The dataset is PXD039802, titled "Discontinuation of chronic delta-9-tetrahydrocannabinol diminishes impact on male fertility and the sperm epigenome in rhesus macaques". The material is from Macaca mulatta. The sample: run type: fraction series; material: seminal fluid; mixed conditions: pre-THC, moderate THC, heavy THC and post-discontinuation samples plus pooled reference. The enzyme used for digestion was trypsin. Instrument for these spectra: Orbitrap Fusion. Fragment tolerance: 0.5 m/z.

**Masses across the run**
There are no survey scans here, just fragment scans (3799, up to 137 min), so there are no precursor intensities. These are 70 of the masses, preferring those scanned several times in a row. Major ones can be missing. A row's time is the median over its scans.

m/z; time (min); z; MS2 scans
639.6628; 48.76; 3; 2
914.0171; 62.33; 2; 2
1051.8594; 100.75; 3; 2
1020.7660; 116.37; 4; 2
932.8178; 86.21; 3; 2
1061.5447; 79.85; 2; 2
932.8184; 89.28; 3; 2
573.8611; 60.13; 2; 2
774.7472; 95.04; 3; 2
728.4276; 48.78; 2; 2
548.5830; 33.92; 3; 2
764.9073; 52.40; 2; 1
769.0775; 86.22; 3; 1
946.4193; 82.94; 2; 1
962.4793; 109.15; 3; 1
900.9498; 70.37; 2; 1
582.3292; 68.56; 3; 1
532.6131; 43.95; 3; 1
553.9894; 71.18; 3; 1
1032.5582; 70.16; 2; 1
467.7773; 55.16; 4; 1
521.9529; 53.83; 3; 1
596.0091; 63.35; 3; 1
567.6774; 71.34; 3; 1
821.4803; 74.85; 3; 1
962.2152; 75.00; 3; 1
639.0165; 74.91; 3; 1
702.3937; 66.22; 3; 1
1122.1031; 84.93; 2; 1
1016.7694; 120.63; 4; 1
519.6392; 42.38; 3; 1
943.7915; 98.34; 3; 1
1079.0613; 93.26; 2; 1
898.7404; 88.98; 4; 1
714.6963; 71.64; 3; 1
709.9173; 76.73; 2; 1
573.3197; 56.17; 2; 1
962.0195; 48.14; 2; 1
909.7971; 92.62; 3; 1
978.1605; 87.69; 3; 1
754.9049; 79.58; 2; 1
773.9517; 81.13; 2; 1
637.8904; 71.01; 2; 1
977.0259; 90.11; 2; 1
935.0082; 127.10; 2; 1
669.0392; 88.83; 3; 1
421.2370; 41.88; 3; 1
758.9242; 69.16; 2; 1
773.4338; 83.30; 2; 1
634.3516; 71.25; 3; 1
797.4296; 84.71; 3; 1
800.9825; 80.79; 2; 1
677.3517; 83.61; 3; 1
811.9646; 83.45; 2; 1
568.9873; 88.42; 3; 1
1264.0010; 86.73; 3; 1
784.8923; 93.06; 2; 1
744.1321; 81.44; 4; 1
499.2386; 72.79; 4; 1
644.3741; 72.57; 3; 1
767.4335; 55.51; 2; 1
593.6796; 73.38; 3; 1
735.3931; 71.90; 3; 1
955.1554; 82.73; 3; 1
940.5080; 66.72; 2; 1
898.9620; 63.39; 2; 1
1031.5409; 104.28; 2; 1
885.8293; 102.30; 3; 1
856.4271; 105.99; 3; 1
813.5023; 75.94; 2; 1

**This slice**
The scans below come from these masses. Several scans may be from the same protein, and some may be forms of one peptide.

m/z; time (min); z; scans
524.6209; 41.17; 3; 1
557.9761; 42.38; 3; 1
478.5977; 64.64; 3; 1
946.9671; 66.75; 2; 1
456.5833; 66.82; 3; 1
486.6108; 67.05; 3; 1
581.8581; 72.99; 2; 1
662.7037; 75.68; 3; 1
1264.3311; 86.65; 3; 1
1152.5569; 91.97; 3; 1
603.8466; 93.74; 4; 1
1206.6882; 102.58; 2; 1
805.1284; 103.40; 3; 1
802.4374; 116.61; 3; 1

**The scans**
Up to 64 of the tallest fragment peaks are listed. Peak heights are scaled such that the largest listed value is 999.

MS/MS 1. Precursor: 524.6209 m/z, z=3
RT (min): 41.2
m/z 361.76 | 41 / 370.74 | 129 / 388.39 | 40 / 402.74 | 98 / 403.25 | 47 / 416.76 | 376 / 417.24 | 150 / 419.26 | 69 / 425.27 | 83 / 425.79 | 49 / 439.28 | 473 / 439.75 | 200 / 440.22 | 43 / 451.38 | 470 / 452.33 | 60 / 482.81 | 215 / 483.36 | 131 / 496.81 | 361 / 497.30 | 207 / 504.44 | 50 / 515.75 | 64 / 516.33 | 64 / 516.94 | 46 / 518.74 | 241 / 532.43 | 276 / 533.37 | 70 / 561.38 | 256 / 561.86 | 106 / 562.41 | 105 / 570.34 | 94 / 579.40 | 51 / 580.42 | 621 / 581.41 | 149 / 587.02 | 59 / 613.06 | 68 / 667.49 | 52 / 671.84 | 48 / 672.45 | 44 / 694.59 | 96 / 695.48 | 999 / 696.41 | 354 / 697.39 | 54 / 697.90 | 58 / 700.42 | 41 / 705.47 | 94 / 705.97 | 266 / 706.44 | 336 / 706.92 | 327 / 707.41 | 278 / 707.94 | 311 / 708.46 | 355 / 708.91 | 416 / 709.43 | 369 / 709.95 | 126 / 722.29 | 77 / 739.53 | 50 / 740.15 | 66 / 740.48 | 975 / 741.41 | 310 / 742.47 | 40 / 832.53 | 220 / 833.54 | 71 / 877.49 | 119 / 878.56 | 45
Peak assignments: 451.38 [y(1) +K(tmtpro)], 580.42 [y(2) +E], 740.48 [y(3) +C(cam)], 370.74 [y(3) 2+], 877.49 [y(4) +H], 439.28 [y(4) 2+], 419.26 [b(1) +(tmtpro)-N], 532.43 [b(2) +I], 695.48 [b(3) +Y], 832.53 [b(4) +H], 416.76 [b(4) 2+], 496.81 [b(5) 2+ +C(cam)], 561.38 [b(6) 2+ +E], 504.44 [a(2)], 667.49 [a(3)], 518.74 [p-H2O 3+], 452.33 [y(1) isotope], 533.37 [b(2) isotope], 581.41 [y(2) isotope], 696.41 [b(3) isotope], 741.41 [y(3) isotope], 833.54 [b(4) isotope], 878.56 [y(4) isotope]
ID: (tmtpro)-NIYHC(cam)EK(tmtpro)
Conf.: 99%
Also possible: -

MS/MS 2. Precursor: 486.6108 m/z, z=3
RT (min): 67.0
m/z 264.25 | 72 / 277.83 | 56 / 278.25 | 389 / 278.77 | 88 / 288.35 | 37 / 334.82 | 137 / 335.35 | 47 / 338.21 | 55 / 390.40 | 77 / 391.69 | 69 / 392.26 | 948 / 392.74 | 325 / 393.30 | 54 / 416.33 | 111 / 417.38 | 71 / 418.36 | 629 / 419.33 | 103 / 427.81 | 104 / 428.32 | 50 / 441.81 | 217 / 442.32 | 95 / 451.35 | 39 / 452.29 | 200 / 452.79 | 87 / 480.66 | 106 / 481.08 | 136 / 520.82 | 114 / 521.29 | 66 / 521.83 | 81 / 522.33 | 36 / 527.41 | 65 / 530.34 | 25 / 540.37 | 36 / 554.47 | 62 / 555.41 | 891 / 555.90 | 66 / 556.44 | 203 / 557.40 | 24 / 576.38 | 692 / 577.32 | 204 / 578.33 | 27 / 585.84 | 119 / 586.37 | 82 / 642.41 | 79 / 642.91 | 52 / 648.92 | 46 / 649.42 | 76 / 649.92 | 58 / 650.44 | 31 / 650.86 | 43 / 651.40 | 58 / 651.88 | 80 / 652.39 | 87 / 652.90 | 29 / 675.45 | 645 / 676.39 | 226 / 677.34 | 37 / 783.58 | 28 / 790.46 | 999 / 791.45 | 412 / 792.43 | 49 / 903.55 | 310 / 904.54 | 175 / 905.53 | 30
Peak assignments: 288.35 [y(2) +LR], 416.33 [y(3) +Q], 576.38 [y(4) +C(cam)], 675.45 [y(5) +V], 338.21 [y(5) 2+], 790.46 [y(6) +D], 903.55 [y(7) +L], 452.29 [y(7) 2+], 520.82 [y(8) 2+ +H], 418.36 [b(1) +(tmtpro)-I], 555.41 [b(2) +H], 278.25 [b(2) 2+], 334.82 [b(3) 2+ +L], 783.58 [b(4) +D], 392.26 [b(4) 2+], 441.81 [b(5) 2+ +V], 585.84 [b(7) 2+ +C(cam)Q], 642.41 [b(8) 2+ +L], 390.40 [a(1)], 527.41 [a(2)], 480.66 [p-H2O 3+], 419.33 [b(1) isotope], 577.32 [y(4) isotope], 676.39 [y(5) isotope], 791.45 [y(6) isotope], 904.54 [y(7) isotope]
ID: (tmtpro)-IHLDVC(cam)QLR
Conf.: 99%
Also possible: -

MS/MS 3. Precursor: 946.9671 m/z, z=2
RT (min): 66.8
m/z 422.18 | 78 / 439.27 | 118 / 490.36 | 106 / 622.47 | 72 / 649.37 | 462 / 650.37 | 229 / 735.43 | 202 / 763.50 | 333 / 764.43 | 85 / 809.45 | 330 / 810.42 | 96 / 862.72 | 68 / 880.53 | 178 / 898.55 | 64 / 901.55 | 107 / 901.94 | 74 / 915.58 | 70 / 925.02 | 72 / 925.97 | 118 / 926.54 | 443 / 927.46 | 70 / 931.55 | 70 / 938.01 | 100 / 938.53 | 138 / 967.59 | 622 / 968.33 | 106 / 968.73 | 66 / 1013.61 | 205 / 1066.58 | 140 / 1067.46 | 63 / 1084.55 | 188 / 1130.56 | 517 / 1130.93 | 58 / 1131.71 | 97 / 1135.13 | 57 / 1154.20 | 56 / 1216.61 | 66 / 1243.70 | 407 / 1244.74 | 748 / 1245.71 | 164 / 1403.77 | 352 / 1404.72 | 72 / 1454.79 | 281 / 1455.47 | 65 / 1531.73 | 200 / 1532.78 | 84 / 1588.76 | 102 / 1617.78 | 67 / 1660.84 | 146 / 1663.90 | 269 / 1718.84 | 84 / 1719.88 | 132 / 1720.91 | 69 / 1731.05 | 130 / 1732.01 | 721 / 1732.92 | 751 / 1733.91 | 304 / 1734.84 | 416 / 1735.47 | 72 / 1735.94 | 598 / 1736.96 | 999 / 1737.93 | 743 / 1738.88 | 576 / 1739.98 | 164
Peak assignments: 439.27 [y(3) +YTR], 649.37 [y(5) +PI], 809.45 [y(6) +C(cam)], 880.53 [y(7) +A], 967.59 [y(8) +S], 1130.56 [y(9) +Y], 1243.70 [y(10) +L], 1403.77 [y(11) +C(cam)], 1531.73 [y(12) +Q], 490.36 [b(2) +(tmtpro)-GQ], 650.37 [b(3) +C(cam)], 763.50 [b(4) +L], 926.54 [b(5) +Y], 1013.61 [b(6) +S], 1084.55 [b(7) +A], 1244.74 [b(8) +C(cam)], 1454.79 [b(10) +PI], 1617.78 [b(11) +Y], 1718.84 [b(12) +T], 422.18 [y(3)-NH3], 1066.58 [b(7)-H2O], 735.43 [a(4)], 898.55 [a(5)], 1216.61 [a(8)], 938.01 [p-H2O 2+], 764.43 [b(4) isotope], 810.42 [y(6) isotope], 927.46 [b(5) isotope], 1067.46 [b(7)-H2O isotope], 1245.71 [b(8) isotope], 1404.72 [y(11) isotope], 1532.78 [y(12) isotope]
ID: (tmtpro)-GQC(cam)LYSAC(cam)PIYTR
Conf.: 99%
Also possible: -

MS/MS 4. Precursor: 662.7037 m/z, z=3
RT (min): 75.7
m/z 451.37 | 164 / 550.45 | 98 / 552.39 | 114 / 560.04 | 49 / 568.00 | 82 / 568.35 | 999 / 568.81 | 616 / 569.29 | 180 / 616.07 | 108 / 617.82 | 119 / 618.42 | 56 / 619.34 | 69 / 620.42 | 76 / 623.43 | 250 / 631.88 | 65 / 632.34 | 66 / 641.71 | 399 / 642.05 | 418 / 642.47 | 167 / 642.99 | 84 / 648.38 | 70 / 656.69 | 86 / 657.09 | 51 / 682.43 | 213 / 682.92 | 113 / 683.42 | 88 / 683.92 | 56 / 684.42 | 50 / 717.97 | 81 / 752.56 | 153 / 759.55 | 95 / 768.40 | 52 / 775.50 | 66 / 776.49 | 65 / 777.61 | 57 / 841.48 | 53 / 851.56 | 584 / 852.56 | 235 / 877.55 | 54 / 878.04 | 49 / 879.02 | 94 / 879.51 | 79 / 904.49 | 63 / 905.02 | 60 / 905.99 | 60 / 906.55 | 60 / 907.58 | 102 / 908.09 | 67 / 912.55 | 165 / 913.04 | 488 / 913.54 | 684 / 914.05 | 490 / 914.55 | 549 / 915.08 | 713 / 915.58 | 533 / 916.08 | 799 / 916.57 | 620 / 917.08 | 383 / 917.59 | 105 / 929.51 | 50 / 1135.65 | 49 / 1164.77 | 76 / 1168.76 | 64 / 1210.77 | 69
Peak assignments: 451.37 [y(1) +K(tmtpro)], 552.39 [y(2) +T], 623.43 [y(3) +A], 752.56 [y(4) +E], 851.56 [y(5) +V], 1210.77 [y(8) +PFD], 620.42 [b(2) +(tmtpro)-WE], 1135.65 [b(6)], 568.35 [b(6) 2+], 617.82 [b(7) 2+ +V], 682.43 [b(8) 2+ +E], 717.97 [b(9) 2+ +A], 768.40 [b(10) 2+ +T], 852.56 [y(5) isotope]
ID: (tmtpro)-WERPFDVEATK(tmtpro)
Conf.: 99%
Also possible: -

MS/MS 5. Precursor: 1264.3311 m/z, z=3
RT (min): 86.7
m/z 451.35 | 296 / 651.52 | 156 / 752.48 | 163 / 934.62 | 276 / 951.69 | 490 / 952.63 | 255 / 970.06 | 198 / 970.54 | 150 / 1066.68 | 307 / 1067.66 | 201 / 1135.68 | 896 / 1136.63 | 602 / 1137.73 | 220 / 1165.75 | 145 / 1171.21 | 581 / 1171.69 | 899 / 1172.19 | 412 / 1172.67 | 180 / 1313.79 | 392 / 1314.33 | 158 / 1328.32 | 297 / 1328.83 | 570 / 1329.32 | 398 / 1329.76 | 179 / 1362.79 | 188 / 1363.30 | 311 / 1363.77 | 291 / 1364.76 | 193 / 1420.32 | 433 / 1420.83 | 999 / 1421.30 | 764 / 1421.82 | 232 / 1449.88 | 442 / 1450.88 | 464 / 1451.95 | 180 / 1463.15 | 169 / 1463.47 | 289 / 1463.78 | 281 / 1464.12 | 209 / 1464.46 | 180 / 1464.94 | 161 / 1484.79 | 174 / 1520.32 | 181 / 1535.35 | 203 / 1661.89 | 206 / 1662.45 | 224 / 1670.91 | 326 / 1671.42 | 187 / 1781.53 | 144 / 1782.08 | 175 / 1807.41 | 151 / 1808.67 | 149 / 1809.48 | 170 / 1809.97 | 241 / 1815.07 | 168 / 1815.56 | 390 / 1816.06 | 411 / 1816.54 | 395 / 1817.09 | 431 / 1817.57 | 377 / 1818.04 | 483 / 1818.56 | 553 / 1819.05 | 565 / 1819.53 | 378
Peak assignments: 451.35 [y(1) +K(tmtpro)], 651.52 [y(3) +TV], 752.48 [y(4) +T], 951.69 [y(6) +QA], 1066.68 [y(7) +D], 1165.75 [y(8) +V], 1449.88 [y(10) +FH], 1328.32 [y(18) 2+], 1171.69 [b(14) 2+], 1313.79 [b(16) 2+ +FH], 1363.30 [b(17) 2+ +V], 1420.83 [b(18) 2+ +D], 1484.79 [b(19) 2+ +Q], 1520.32 [b(20) 2+ +A], 1670.91 [b(23) 2+ +TTV], 934.62 [y(6)-NH3], 1661.89 [b(23)-H2O 2+], 952.63 [y(6) isotope], 1067.66 [y(7) isotope]
ID: (tmtpro)-WER(cit)PFDVEATK(tmtpro)EEDFHVDQATTVK(tmtpro)
Conf.: 35%
Also possible: -

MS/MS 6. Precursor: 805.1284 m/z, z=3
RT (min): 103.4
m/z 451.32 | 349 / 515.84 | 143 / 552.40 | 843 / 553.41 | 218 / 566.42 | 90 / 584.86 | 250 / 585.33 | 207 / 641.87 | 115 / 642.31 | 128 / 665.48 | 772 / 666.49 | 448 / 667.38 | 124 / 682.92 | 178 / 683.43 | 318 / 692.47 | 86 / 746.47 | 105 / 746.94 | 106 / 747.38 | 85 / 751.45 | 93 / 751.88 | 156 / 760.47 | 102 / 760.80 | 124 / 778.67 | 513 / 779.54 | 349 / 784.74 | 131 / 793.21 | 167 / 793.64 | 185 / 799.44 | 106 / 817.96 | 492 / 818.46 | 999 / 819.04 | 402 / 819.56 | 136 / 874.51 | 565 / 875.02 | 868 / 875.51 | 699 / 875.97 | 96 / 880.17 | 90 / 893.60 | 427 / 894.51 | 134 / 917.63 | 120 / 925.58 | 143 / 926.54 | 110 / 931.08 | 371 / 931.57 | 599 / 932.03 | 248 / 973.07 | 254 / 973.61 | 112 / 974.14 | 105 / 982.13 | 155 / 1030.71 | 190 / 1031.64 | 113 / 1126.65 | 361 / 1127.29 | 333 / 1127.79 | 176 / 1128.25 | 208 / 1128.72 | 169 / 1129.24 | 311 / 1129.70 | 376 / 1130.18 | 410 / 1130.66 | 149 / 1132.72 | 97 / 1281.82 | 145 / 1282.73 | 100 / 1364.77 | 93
Peak assignments: 451.32 [y(1) +K(tmtpro)], 552.40 [y(2) +T], 665.48 [y(3) +I], 778.67 [y(4) +I], 893.60 [y(5) +D], 1030.71 [y(6) +H], 515.84 [y(6) 2+], 566.42 [y(7) 2+ +T], 683.43 [b(3) +(tmtpro)-LQH], 925.58 [b(5) +LE], 584.86 [b(7) 2+ +NE], 1281.82 [b(8) +L], 817.96 [b(11) 2+ +THD], 874.51 [b(12) 2+ +I], 931.08 [b(13) 2+ +I], 1364.77 [b(9)-H2O], 682.92 [b(9)-H2O 2+], 751.45 [b(10)-H2O 2+], 760.47 [b(10) 2+ or y(4)-H2O], 553.41 [y(2) isotope], 894.51 [y(5) isotope], 1031.64 [y(6) isotope], 1282.73 [b(8) isotope]
ID: (tmtpro)-LQHLENELTHDIITK(tmtpro) selected as M+1
Conf.: 55%
Also possible: (tmtpro)-LQHLEN(deam)ELTHDIITK(tmtpro) 25%
Deamidation and a 13C precursor both add about 1 Da.

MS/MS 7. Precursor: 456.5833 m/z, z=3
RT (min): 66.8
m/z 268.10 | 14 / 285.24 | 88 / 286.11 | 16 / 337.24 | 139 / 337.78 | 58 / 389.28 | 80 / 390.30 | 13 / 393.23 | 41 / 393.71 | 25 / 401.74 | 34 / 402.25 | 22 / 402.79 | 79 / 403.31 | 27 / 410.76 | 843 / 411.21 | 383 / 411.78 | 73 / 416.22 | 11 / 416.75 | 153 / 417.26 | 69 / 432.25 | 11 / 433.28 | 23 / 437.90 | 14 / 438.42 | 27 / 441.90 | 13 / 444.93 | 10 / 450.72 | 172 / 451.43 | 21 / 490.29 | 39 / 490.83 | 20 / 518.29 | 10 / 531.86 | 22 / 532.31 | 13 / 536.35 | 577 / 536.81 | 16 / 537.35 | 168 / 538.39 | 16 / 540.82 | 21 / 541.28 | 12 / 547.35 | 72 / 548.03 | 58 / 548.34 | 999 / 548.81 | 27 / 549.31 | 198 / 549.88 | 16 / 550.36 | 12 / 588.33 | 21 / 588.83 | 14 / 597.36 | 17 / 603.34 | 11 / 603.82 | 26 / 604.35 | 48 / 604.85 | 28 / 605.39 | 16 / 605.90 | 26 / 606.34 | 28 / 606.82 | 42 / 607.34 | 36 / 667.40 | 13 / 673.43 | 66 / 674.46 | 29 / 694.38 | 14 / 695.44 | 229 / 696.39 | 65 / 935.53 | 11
Peak assignments: 389.28 [y(3) +TLR], 536.35 [y(4) +F], 673.43 [y(5) +H], 337.24 [y(5) 2+], 410.76 [y(6) 2+ +F], 935.53 [y(7) +D], 433.28 [b(1) +(tmtpro)-Q], 548.34 [b(2) +D], 695.44 [b(3) +F], 416.75 [b(4) 2+ +H], 490.29 [b(5) 2+ +F], 540.82 [b(6) 2+ +T], 450.72 [p-H2O 3+], 390.30 [y(3) isotope], 674.46 [y(5) isotope], 696.39 [b(3) isotope]
ID: (tmtpro)-QDFHFTLR
Conf.: 99%
Also possible: -

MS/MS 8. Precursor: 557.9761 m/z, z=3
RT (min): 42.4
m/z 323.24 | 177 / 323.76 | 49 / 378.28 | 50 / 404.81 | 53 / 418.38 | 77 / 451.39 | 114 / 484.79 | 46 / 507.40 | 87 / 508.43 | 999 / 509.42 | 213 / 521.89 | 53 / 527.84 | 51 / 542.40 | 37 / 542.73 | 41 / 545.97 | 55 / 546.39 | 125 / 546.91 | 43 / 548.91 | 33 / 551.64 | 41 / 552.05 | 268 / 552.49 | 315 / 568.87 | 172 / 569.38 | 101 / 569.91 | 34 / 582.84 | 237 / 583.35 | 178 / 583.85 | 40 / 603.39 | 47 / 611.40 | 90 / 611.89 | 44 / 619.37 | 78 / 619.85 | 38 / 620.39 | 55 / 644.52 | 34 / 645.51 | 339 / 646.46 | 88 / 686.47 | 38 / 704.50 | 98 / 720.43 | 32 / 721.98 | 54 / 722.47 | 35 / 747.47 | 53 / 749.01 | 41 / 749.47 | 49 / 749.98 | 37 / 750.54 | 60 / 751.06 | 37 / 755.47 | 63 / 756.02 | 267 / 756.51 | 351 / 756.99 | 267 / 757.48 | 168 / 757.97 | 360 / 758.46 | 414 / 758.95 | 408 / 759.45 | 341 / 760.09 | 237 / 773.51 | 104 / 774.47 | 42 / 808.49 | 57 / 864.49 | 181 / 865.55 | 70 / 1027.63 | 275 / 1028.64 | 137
Peak assignments: 451.39 [y(1) +K(tmtpro)], 508.43 [y(2) +G], 645.51 [y(3) +H], 323.24 [y(3) 2+], 808.49 [y(4) +Y], 404.81 [y(4) 2+], 484.79 [y(5) 2+ +C(cam)], 418.38 [b(1) +(tmtpro)-I], 546.39 [b(2) +Q], 603.39 [b(3) +G], 704.50 [b(4) +T], 864.49 [b(5) +C(cam)], 1027.63 [b(6) +Y], 582.84 [b(7) 2+ +H], 611.40 [b(8) 2+ +G], 686.47 [b(4)-H2O], 552.05 [p-H2O 3+], 509.42 [y(2) isotope], 646.46 [y(3) isotope], 865.55 [b(5) isotope], 1028.64 [b(6) isotope]
ID: (tmtpro)-IQGTC(cam)YHGK(tmtpro)
Conf.: 99%
Also possible: -

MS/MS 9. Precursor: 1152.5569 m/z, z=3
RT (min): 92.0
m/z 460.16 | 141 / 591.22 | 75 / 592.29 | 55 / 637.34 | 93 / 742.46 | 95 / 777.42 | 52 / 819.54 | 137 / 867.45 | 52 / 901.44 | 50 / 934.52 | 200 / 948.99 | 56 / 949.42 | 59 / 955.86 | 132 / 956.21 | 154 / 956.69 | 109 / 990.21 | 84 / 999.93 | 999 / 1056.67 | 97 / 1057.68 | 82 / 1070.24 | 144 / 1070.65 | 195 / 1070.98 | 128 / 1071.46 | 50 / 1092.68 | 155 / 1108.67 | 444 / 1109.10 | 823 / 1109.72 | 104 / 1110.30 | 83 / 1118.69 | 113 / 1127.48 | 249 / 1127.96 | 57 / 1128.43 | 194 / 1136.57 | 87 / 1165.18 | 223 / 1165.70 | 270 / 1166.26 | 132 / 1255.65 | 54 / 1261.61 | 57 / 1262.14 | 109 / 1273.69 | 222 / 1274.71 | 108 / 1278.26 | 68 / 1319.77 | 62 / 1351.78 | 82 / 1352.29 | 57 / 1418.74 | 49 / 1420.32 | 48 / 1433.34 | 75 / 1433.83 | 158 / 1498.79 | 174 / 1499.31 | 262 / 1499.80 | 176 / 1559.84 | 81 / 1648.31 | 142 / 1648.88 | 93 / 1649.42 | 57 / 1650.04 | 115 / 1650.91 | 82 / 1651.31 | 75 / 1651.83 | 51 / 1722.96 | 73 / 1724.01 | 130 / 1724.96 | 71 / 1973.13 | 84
Peak assignments: 591.22 [y(5)], 1127.48 [y(18) 2+], 1433.34 [b(20) 2+], 955.86 [b(20) 3+], 934.52 [y(15)-H2O 2+]
ID: (tmtpro)-RC(cam)EQ(deam)VQPGYFRPFLDHLTWEAEDTR
Conf.: 25%
Also possible: (tmtpro)-RC(cam)EQVQ(deam)PGYFRPFLDHLTWEAEDTR 20%; (tmtpro)-ASRPGC(cam)GGASGASAAEGGGWLSGTVTSRC(cam)RGGR selected as M+1 15%; (tmtpro)-RC(cam)EQVQPGYFRPFLDHLTWEAEDTR selected as M+1 5%

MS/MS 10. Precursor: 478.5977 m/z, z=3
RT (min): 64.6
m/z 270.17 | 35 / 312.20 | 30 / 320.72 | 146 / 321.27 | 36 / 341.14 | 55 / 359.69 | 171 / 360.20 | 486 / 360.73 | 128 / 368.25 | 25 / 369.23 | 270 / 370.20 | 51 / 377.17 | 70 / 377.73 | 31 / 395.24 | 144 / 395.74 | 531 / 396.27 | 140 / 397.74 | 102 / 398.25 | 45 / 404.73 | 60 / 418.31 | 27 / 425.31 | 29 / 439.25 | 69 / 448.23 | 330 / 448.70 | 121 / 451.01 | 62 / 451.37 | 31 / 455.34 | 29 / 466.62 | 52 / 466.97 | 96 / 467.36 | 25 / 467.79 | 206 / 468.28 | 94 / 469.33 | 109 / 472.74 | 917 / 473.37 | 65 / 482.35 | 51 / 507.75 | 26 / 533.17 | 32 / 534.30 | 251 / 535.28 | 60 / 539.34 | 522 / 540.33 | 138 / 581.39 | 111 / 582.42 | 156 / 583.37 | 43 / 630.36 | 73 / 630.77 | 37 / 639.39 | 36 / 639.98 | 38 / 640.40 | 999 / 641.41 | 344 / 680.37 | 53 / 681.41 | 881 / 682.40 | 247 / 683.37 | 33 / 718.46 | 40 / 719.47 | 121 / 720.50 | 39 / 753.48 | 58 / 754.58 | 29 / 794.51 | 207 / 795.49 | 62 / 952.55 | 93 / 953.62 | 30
Peak assignments: 312.20 [y(2) +HR], 369.23 [y(3) +G], 482.35 [y(4) +L], 539.34 [y(5) +G], 270.17 [y(5) 2+], 640.40 [y(6) +T], 320.72 [y(6) 2+], 753.48 [y(7) +L], 451.01 [y(8) 2+ +F], 534.30 [b(2) +(tmtpro)-DN], 681.41 [b(3) +F], 794.51 [b(4) +L], 397.74 [b(4) 2+], 448.23 [b(5) 2+ +T], 952.55 [b(6) +G], 630.36 [b(9) 2+ +LGH], 467.79 [b(6)-H2O 2+], 472.74 [p-H2O 3+], 370.20 [y(3) isotope], 535.28 [b(2) isotope], 540.33 [y(5) isotope], 641.41 [y(6) isotope], 682.40 [b(3) isotope], 754.58 [y(7) isotope], 795.49 [b(4) isotope], 953.62 [b(6) isotope]
ID: (tmtpro)-DNFLTGLGHR
Conf.: 99%
Also possible: -

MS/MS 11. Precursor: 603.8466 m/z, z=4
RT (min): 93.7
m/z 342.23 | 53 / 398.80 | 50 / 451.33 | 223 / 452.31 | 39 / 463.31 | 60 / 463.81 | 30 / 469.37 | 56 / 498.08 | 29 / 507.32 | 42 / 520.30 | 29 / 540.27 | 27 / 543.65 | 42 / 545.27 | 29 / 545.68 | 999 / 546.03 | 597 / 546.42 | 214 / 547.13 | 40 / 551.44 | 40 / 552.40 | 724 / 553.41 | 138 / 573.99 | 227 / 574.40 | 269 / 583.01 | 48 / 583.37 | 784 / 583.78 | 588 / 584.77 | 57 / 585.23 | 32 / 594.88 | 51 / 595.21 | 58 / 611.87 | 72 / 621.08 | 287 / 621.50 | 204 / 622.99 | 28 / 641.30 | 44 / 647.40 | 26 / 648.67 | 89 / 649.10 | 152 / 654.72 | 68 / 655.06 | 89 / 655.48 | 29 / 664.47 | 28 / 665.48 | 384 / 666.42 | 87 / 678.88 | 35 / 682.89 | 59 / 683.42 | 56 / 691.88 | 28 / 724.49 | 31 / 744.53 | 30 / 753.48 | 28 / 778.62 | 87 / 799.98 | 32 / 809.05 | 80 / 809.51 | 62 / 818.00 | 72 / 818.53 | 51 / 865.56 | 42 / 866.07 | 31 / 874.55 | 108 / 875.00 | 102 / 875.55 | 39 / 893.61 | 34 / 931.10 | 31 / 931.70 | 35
Peak assignments: 451.33 [y(1) +K(tmtpro)], 552.40 [y(2) +T], 665.48 [y(3) +I], 778.62 [y(4) +I], 893.61 [y(5) +D], 744.53 [y(10) 2+], 546.42 [b(2) +(tmtpro)-LQ], 683.42 [b(3) +H], 691.88 [b(9) 2+], 818.00 [b(11) 2+ +HD], 545.68 [b(11) 3+], 874.55 [b(12) 2+ +I], 583.37 [b(12) 3+], 931.10 [b(13) 2+ +I], 621.08 [b(13) 3+], 655.06 [b(14) 3+ +T], 809.05 [y(11) 2+ or b(11)-H2O 2+], 452.31 [y(1) isotope], 553.41 [y(2) isotope]
ID: (tmtpro)-LQHLENELTHDIITK(tmtpro)
Conf.: 99%
Also possible: -

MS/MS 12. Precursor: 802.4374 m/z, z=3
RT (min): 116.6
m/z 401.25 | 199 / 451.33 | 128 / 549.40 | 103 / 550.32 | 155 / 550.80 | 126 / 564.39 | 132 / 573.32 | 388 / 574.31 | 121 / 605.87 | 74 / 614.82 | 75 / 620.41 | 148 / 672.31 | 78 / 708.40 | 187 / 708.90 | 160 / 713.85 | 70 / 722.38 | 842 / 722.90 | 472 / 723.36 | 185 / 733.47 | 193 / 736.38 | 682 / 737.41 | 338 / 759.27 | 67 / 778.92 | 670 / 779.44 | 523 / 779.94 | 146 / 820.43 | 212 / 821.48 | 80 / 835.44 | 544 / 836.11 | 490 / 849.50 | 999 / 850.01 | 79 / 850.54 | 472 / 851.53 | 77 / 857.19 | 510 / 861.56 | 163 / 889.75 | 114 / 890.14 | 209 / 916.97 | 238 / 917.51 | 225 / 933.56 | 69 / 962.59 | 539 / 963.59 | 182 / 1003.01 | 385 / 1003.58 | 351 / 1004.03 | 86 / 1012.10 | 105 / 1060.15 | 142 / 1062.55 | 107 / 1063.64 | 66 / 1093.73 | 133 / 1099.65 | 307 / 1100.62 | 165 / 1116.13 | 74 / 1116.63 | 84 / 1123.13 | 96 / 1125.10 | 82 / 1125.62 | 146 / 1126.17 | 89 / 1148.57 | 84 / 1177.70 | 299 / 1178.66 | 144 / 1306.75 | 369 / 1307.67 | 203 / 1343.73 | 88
Peak assignments: 401.25 [y(3) +IIR], 573.32 [y(5) +GD], 736.38 [y(6) +Y], 849.50 [y(7) +L], 962.59 [y(8) +L], 1099.65 [y(9) +H], 550.32 [y(9) 2+], 614.82 [y(10) 2+ +E], 1343.73 [y(11) +D], 672.31 [y(11) 2+], 549.40 [b(2) +(tmtpro)-ML], 620.41 [b(3) +A], 733.47 [b(4) +L], 820.43 [b(5) +S], 933.56 [b(6) +L], 1062.55 [b(7) +E], 1177.70 [b(8) +D], 1306.75 [b(9) +E], 722.38 [b(10) 2+ +H], 778.92 [b(11) 2+ +L], 835.44 [b(12) 2+ +L], 916.97 [b(13) 2+ +Y], 1003.01 [b(15) 2+ +GD], 1116.13 [b(17) 2+ +II], 605.87 [y(10)-H2O 2+], 574.31 [y(5) isotope], 737.41 [y(6) isotope], 821.48 [b(5) isotope], 963.59 [y(8) isotope], 1063.64 [b(7) isotope], 1100.62 [y(9) isotope], 1178.66 [b(8) isotope], 1307.67 [b(9) isotope]
ID: (tmtpro)-MLALSLEDEHLLYGDIIR
Conf.: 99%
Also possible: -

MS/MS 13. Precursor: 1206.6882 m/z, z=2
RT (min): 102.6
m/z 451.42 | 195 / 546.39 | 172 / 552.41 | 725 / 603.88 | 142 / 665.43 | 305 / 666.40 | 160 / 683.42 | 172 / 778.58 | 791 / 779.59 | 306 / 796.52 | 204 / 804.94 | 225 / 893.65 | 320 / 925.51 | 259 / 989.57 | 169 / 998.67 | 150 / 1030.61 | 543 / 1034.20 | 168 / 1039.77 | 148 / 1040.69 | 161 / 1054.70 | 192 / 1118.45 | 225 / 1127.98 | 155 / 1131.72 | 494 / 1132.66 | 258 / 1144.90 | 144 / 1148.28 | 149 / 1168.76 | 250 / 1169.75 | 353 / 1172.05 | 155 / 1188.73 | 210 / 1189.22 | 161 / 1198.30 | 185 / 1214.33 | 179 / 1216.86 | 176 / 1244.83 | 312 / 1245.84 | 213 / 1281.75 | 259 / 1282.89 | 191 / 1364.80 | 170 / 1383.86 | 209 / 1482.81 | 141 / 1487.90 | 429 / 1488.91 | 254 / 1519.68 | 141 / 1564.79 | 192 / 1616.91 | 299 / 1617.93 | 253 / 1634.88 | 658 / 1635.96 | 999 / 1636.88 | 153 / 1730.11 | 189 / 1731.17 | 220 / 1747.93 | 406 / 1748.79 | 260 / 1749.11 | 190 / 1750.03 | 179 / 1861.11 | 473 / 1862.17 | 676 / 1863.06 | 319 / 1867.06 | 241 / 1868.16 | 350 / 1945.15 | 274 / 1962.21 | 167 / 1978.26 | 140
Same neutral mass as scan 11, at another charge, but 9 min later. Recurring here: that scan's b(2), b(3), y(1), y(2), y(4) and y(5).
Peak assignments: 451.42 [y(1) +K(tmtpro)], 552.41 [y(2) +T], 778.58 [y(4) +II], 893.65 [y(5) +D], 1030.61 [y(6) +H], 1131.72 [y(7) +T], 1244.83 [y(8) +L], 1487.90 [y(10) +NE], 1730.11 [y(12) +LE], 1867.06 [y(13) +H], 546.39 [b(2) +(tmtpro)-LQ], 683.42 [b(3) +H], 796.52 [b(4) +L], 925.51 [b(5) +E], 1039.77 [b(6) +N], 1168.76 [b(7) +E], 1281.75 [b(8) +L], 1634.88 [b(11) +THD], 1747.93 [b(12) +I], 1861.11 [b(13) +I], 1962.21 [b(14) +T], 1364.80 [b(9)-H2O], 1945.15 [b(14)-NH3], 665.43 [y(3) or b(3)-H2O], 1616.91 [y(11) or b(11)-H2O], 779.59 [y(4) isotope], 1132.66 [y(7) isotope], 1245.84 [y(8) isotope], 1282.89 [b(8) isotope], 1488.91 [y(10) isotope], 1731.17 [y(12) isotope], 1748.79 [b(12) isotope], 1862.17 [b(13) isotope]
ID: (tmtpro)-LQHLENELTHDIITK(tmtpro)
Conf.: 99%
Also possible: -

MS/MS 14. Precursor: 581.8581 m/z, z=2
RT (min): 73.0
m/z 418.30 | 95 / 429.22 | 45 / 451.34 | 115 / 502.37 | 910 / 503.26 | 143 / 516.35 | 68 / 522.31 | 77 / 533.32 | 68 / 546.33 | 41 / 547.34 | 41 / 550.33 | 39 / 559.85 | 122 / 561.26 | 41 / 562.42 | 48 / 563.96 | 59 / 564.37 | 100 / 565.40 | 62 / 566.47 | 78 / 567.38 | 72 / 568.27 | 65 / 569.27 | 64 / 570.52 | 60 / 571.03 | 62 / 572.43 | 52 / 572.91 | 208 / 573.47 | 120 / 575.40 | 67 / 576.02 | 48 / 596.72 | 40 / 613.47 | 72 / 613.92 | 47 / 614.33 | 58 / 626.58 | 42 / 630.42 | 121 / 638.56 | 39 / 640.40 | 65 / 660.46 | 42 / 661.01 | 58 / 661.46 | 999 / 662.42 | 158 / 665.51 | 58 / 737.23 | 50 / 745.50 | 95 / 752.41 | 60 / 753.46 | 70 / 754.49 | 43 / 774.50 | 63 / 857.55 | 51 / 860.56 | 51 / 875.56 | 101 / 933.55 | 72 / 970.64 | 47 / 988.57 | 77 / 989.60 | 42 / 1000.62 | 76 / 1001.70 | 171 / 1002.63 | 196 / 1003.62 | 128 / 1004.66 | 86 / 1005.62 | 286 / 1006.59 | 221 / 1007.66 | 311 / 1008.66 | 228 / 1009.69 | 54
Peak assignments: 502.37 [y(4)], 745.50 [y(6) +QD], 418.30 [b(1) +(tmtpro)-L], 546.33 [b(2) +Q], 661.46 [b(3) +D], 774.50 [b(4) +L], 875.56 [b(5) +T], 988.57 [b(6) +L], 857.55 [b(5)-H2O], 970.64 [b(6)-H2O], 572.91 [p-H2O 2+], 503.26 [y(4) isotope], 662.42 [b(3) isotope], 989.60 [b(6) isotope]
ID: (tmtpro)-LQDLTLR
Conf.: 75%
Also possible: -

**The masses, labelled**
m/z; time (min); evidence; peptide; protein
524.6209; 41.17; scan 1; (tmtpro)-NIYHC(cam)EK(tmtpro); SERPINA1
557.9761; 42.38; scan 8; (tmtpro)-IQGTC(cam)YHGK(tmtpro); DEFB1
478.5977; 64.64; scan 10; (tmtpro)-DNFLTGLGHR; DEFB1
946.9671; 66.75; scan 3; (tmtpro)-GQC(cam)LYSAC(cam)PIYTR; DEFB1
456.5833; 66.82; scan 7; (tmtpro)-QDFHFTLR; B3GALNT1
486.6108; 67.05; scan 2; (tmtpro)-IHLDVC(cam)QLR; B3GALNT1
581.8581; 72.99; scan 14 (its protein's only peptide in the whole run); (tmtpro)-LQDLTLR (uncertain); HYOU1, if the peptide is right (rests on one peptide)
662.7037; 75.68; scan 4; (tmtpro)-WERPFDVEATK(tmtpro); SERPINA1
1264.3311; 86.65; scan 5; (tmtpro)-WER(cit)PFDVEATK(tmtpro)EEDFHVDQATTVK(tmtpro) (only a guess); SERPINA1, if the peptide is right
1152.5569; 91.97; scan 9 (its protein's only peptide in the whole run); (tmtpro)-RC(cam)EQ(deam)VQPGYFRPFLDHLTWEAEDTR (only a guess); LAMB2, if the peptide is right (rests on one peptide)
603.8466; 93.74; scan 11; (tmtpro)-LQHLENELTHDIITK(tmtpro); SERPINA1
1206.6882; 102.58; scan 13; (tmtpro)-LQHLENELTHDIITK(tmtpro); SERPINA1
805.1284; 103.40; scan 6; (tmtpro)-LQHLENELTHDIITK(tmtpro) selected as M+1 (uncertain); SERPINA1, if the peptide is right
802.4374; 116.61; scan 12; (tmtpro)-MLALSLEDEHLLYGDIIR; B3GALNT1

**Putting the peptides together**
- Scans 1, 4, 11 and 13: 3 peptides of Alpha-1-antitrypsin (SERPINA1, F6U0C8). These scans cover residues 258-268, 292-298 and 324-338 of its 458 residues. Scans 5 and 6 may belong here too.
- Scans 2, 7 and 12: 3 peptides of Hexosyltransferase (B3GALNT1, F6UCJ0). These scans cover residues 61-68, 128-145 and 295-303 of its 331 residues.
- Scans 3, 8 and 10: 3 peptides of Beta-defensin 1 (DEFB1, O18794). These scans cover residues 22-31 and 42-63 of its 68 residues.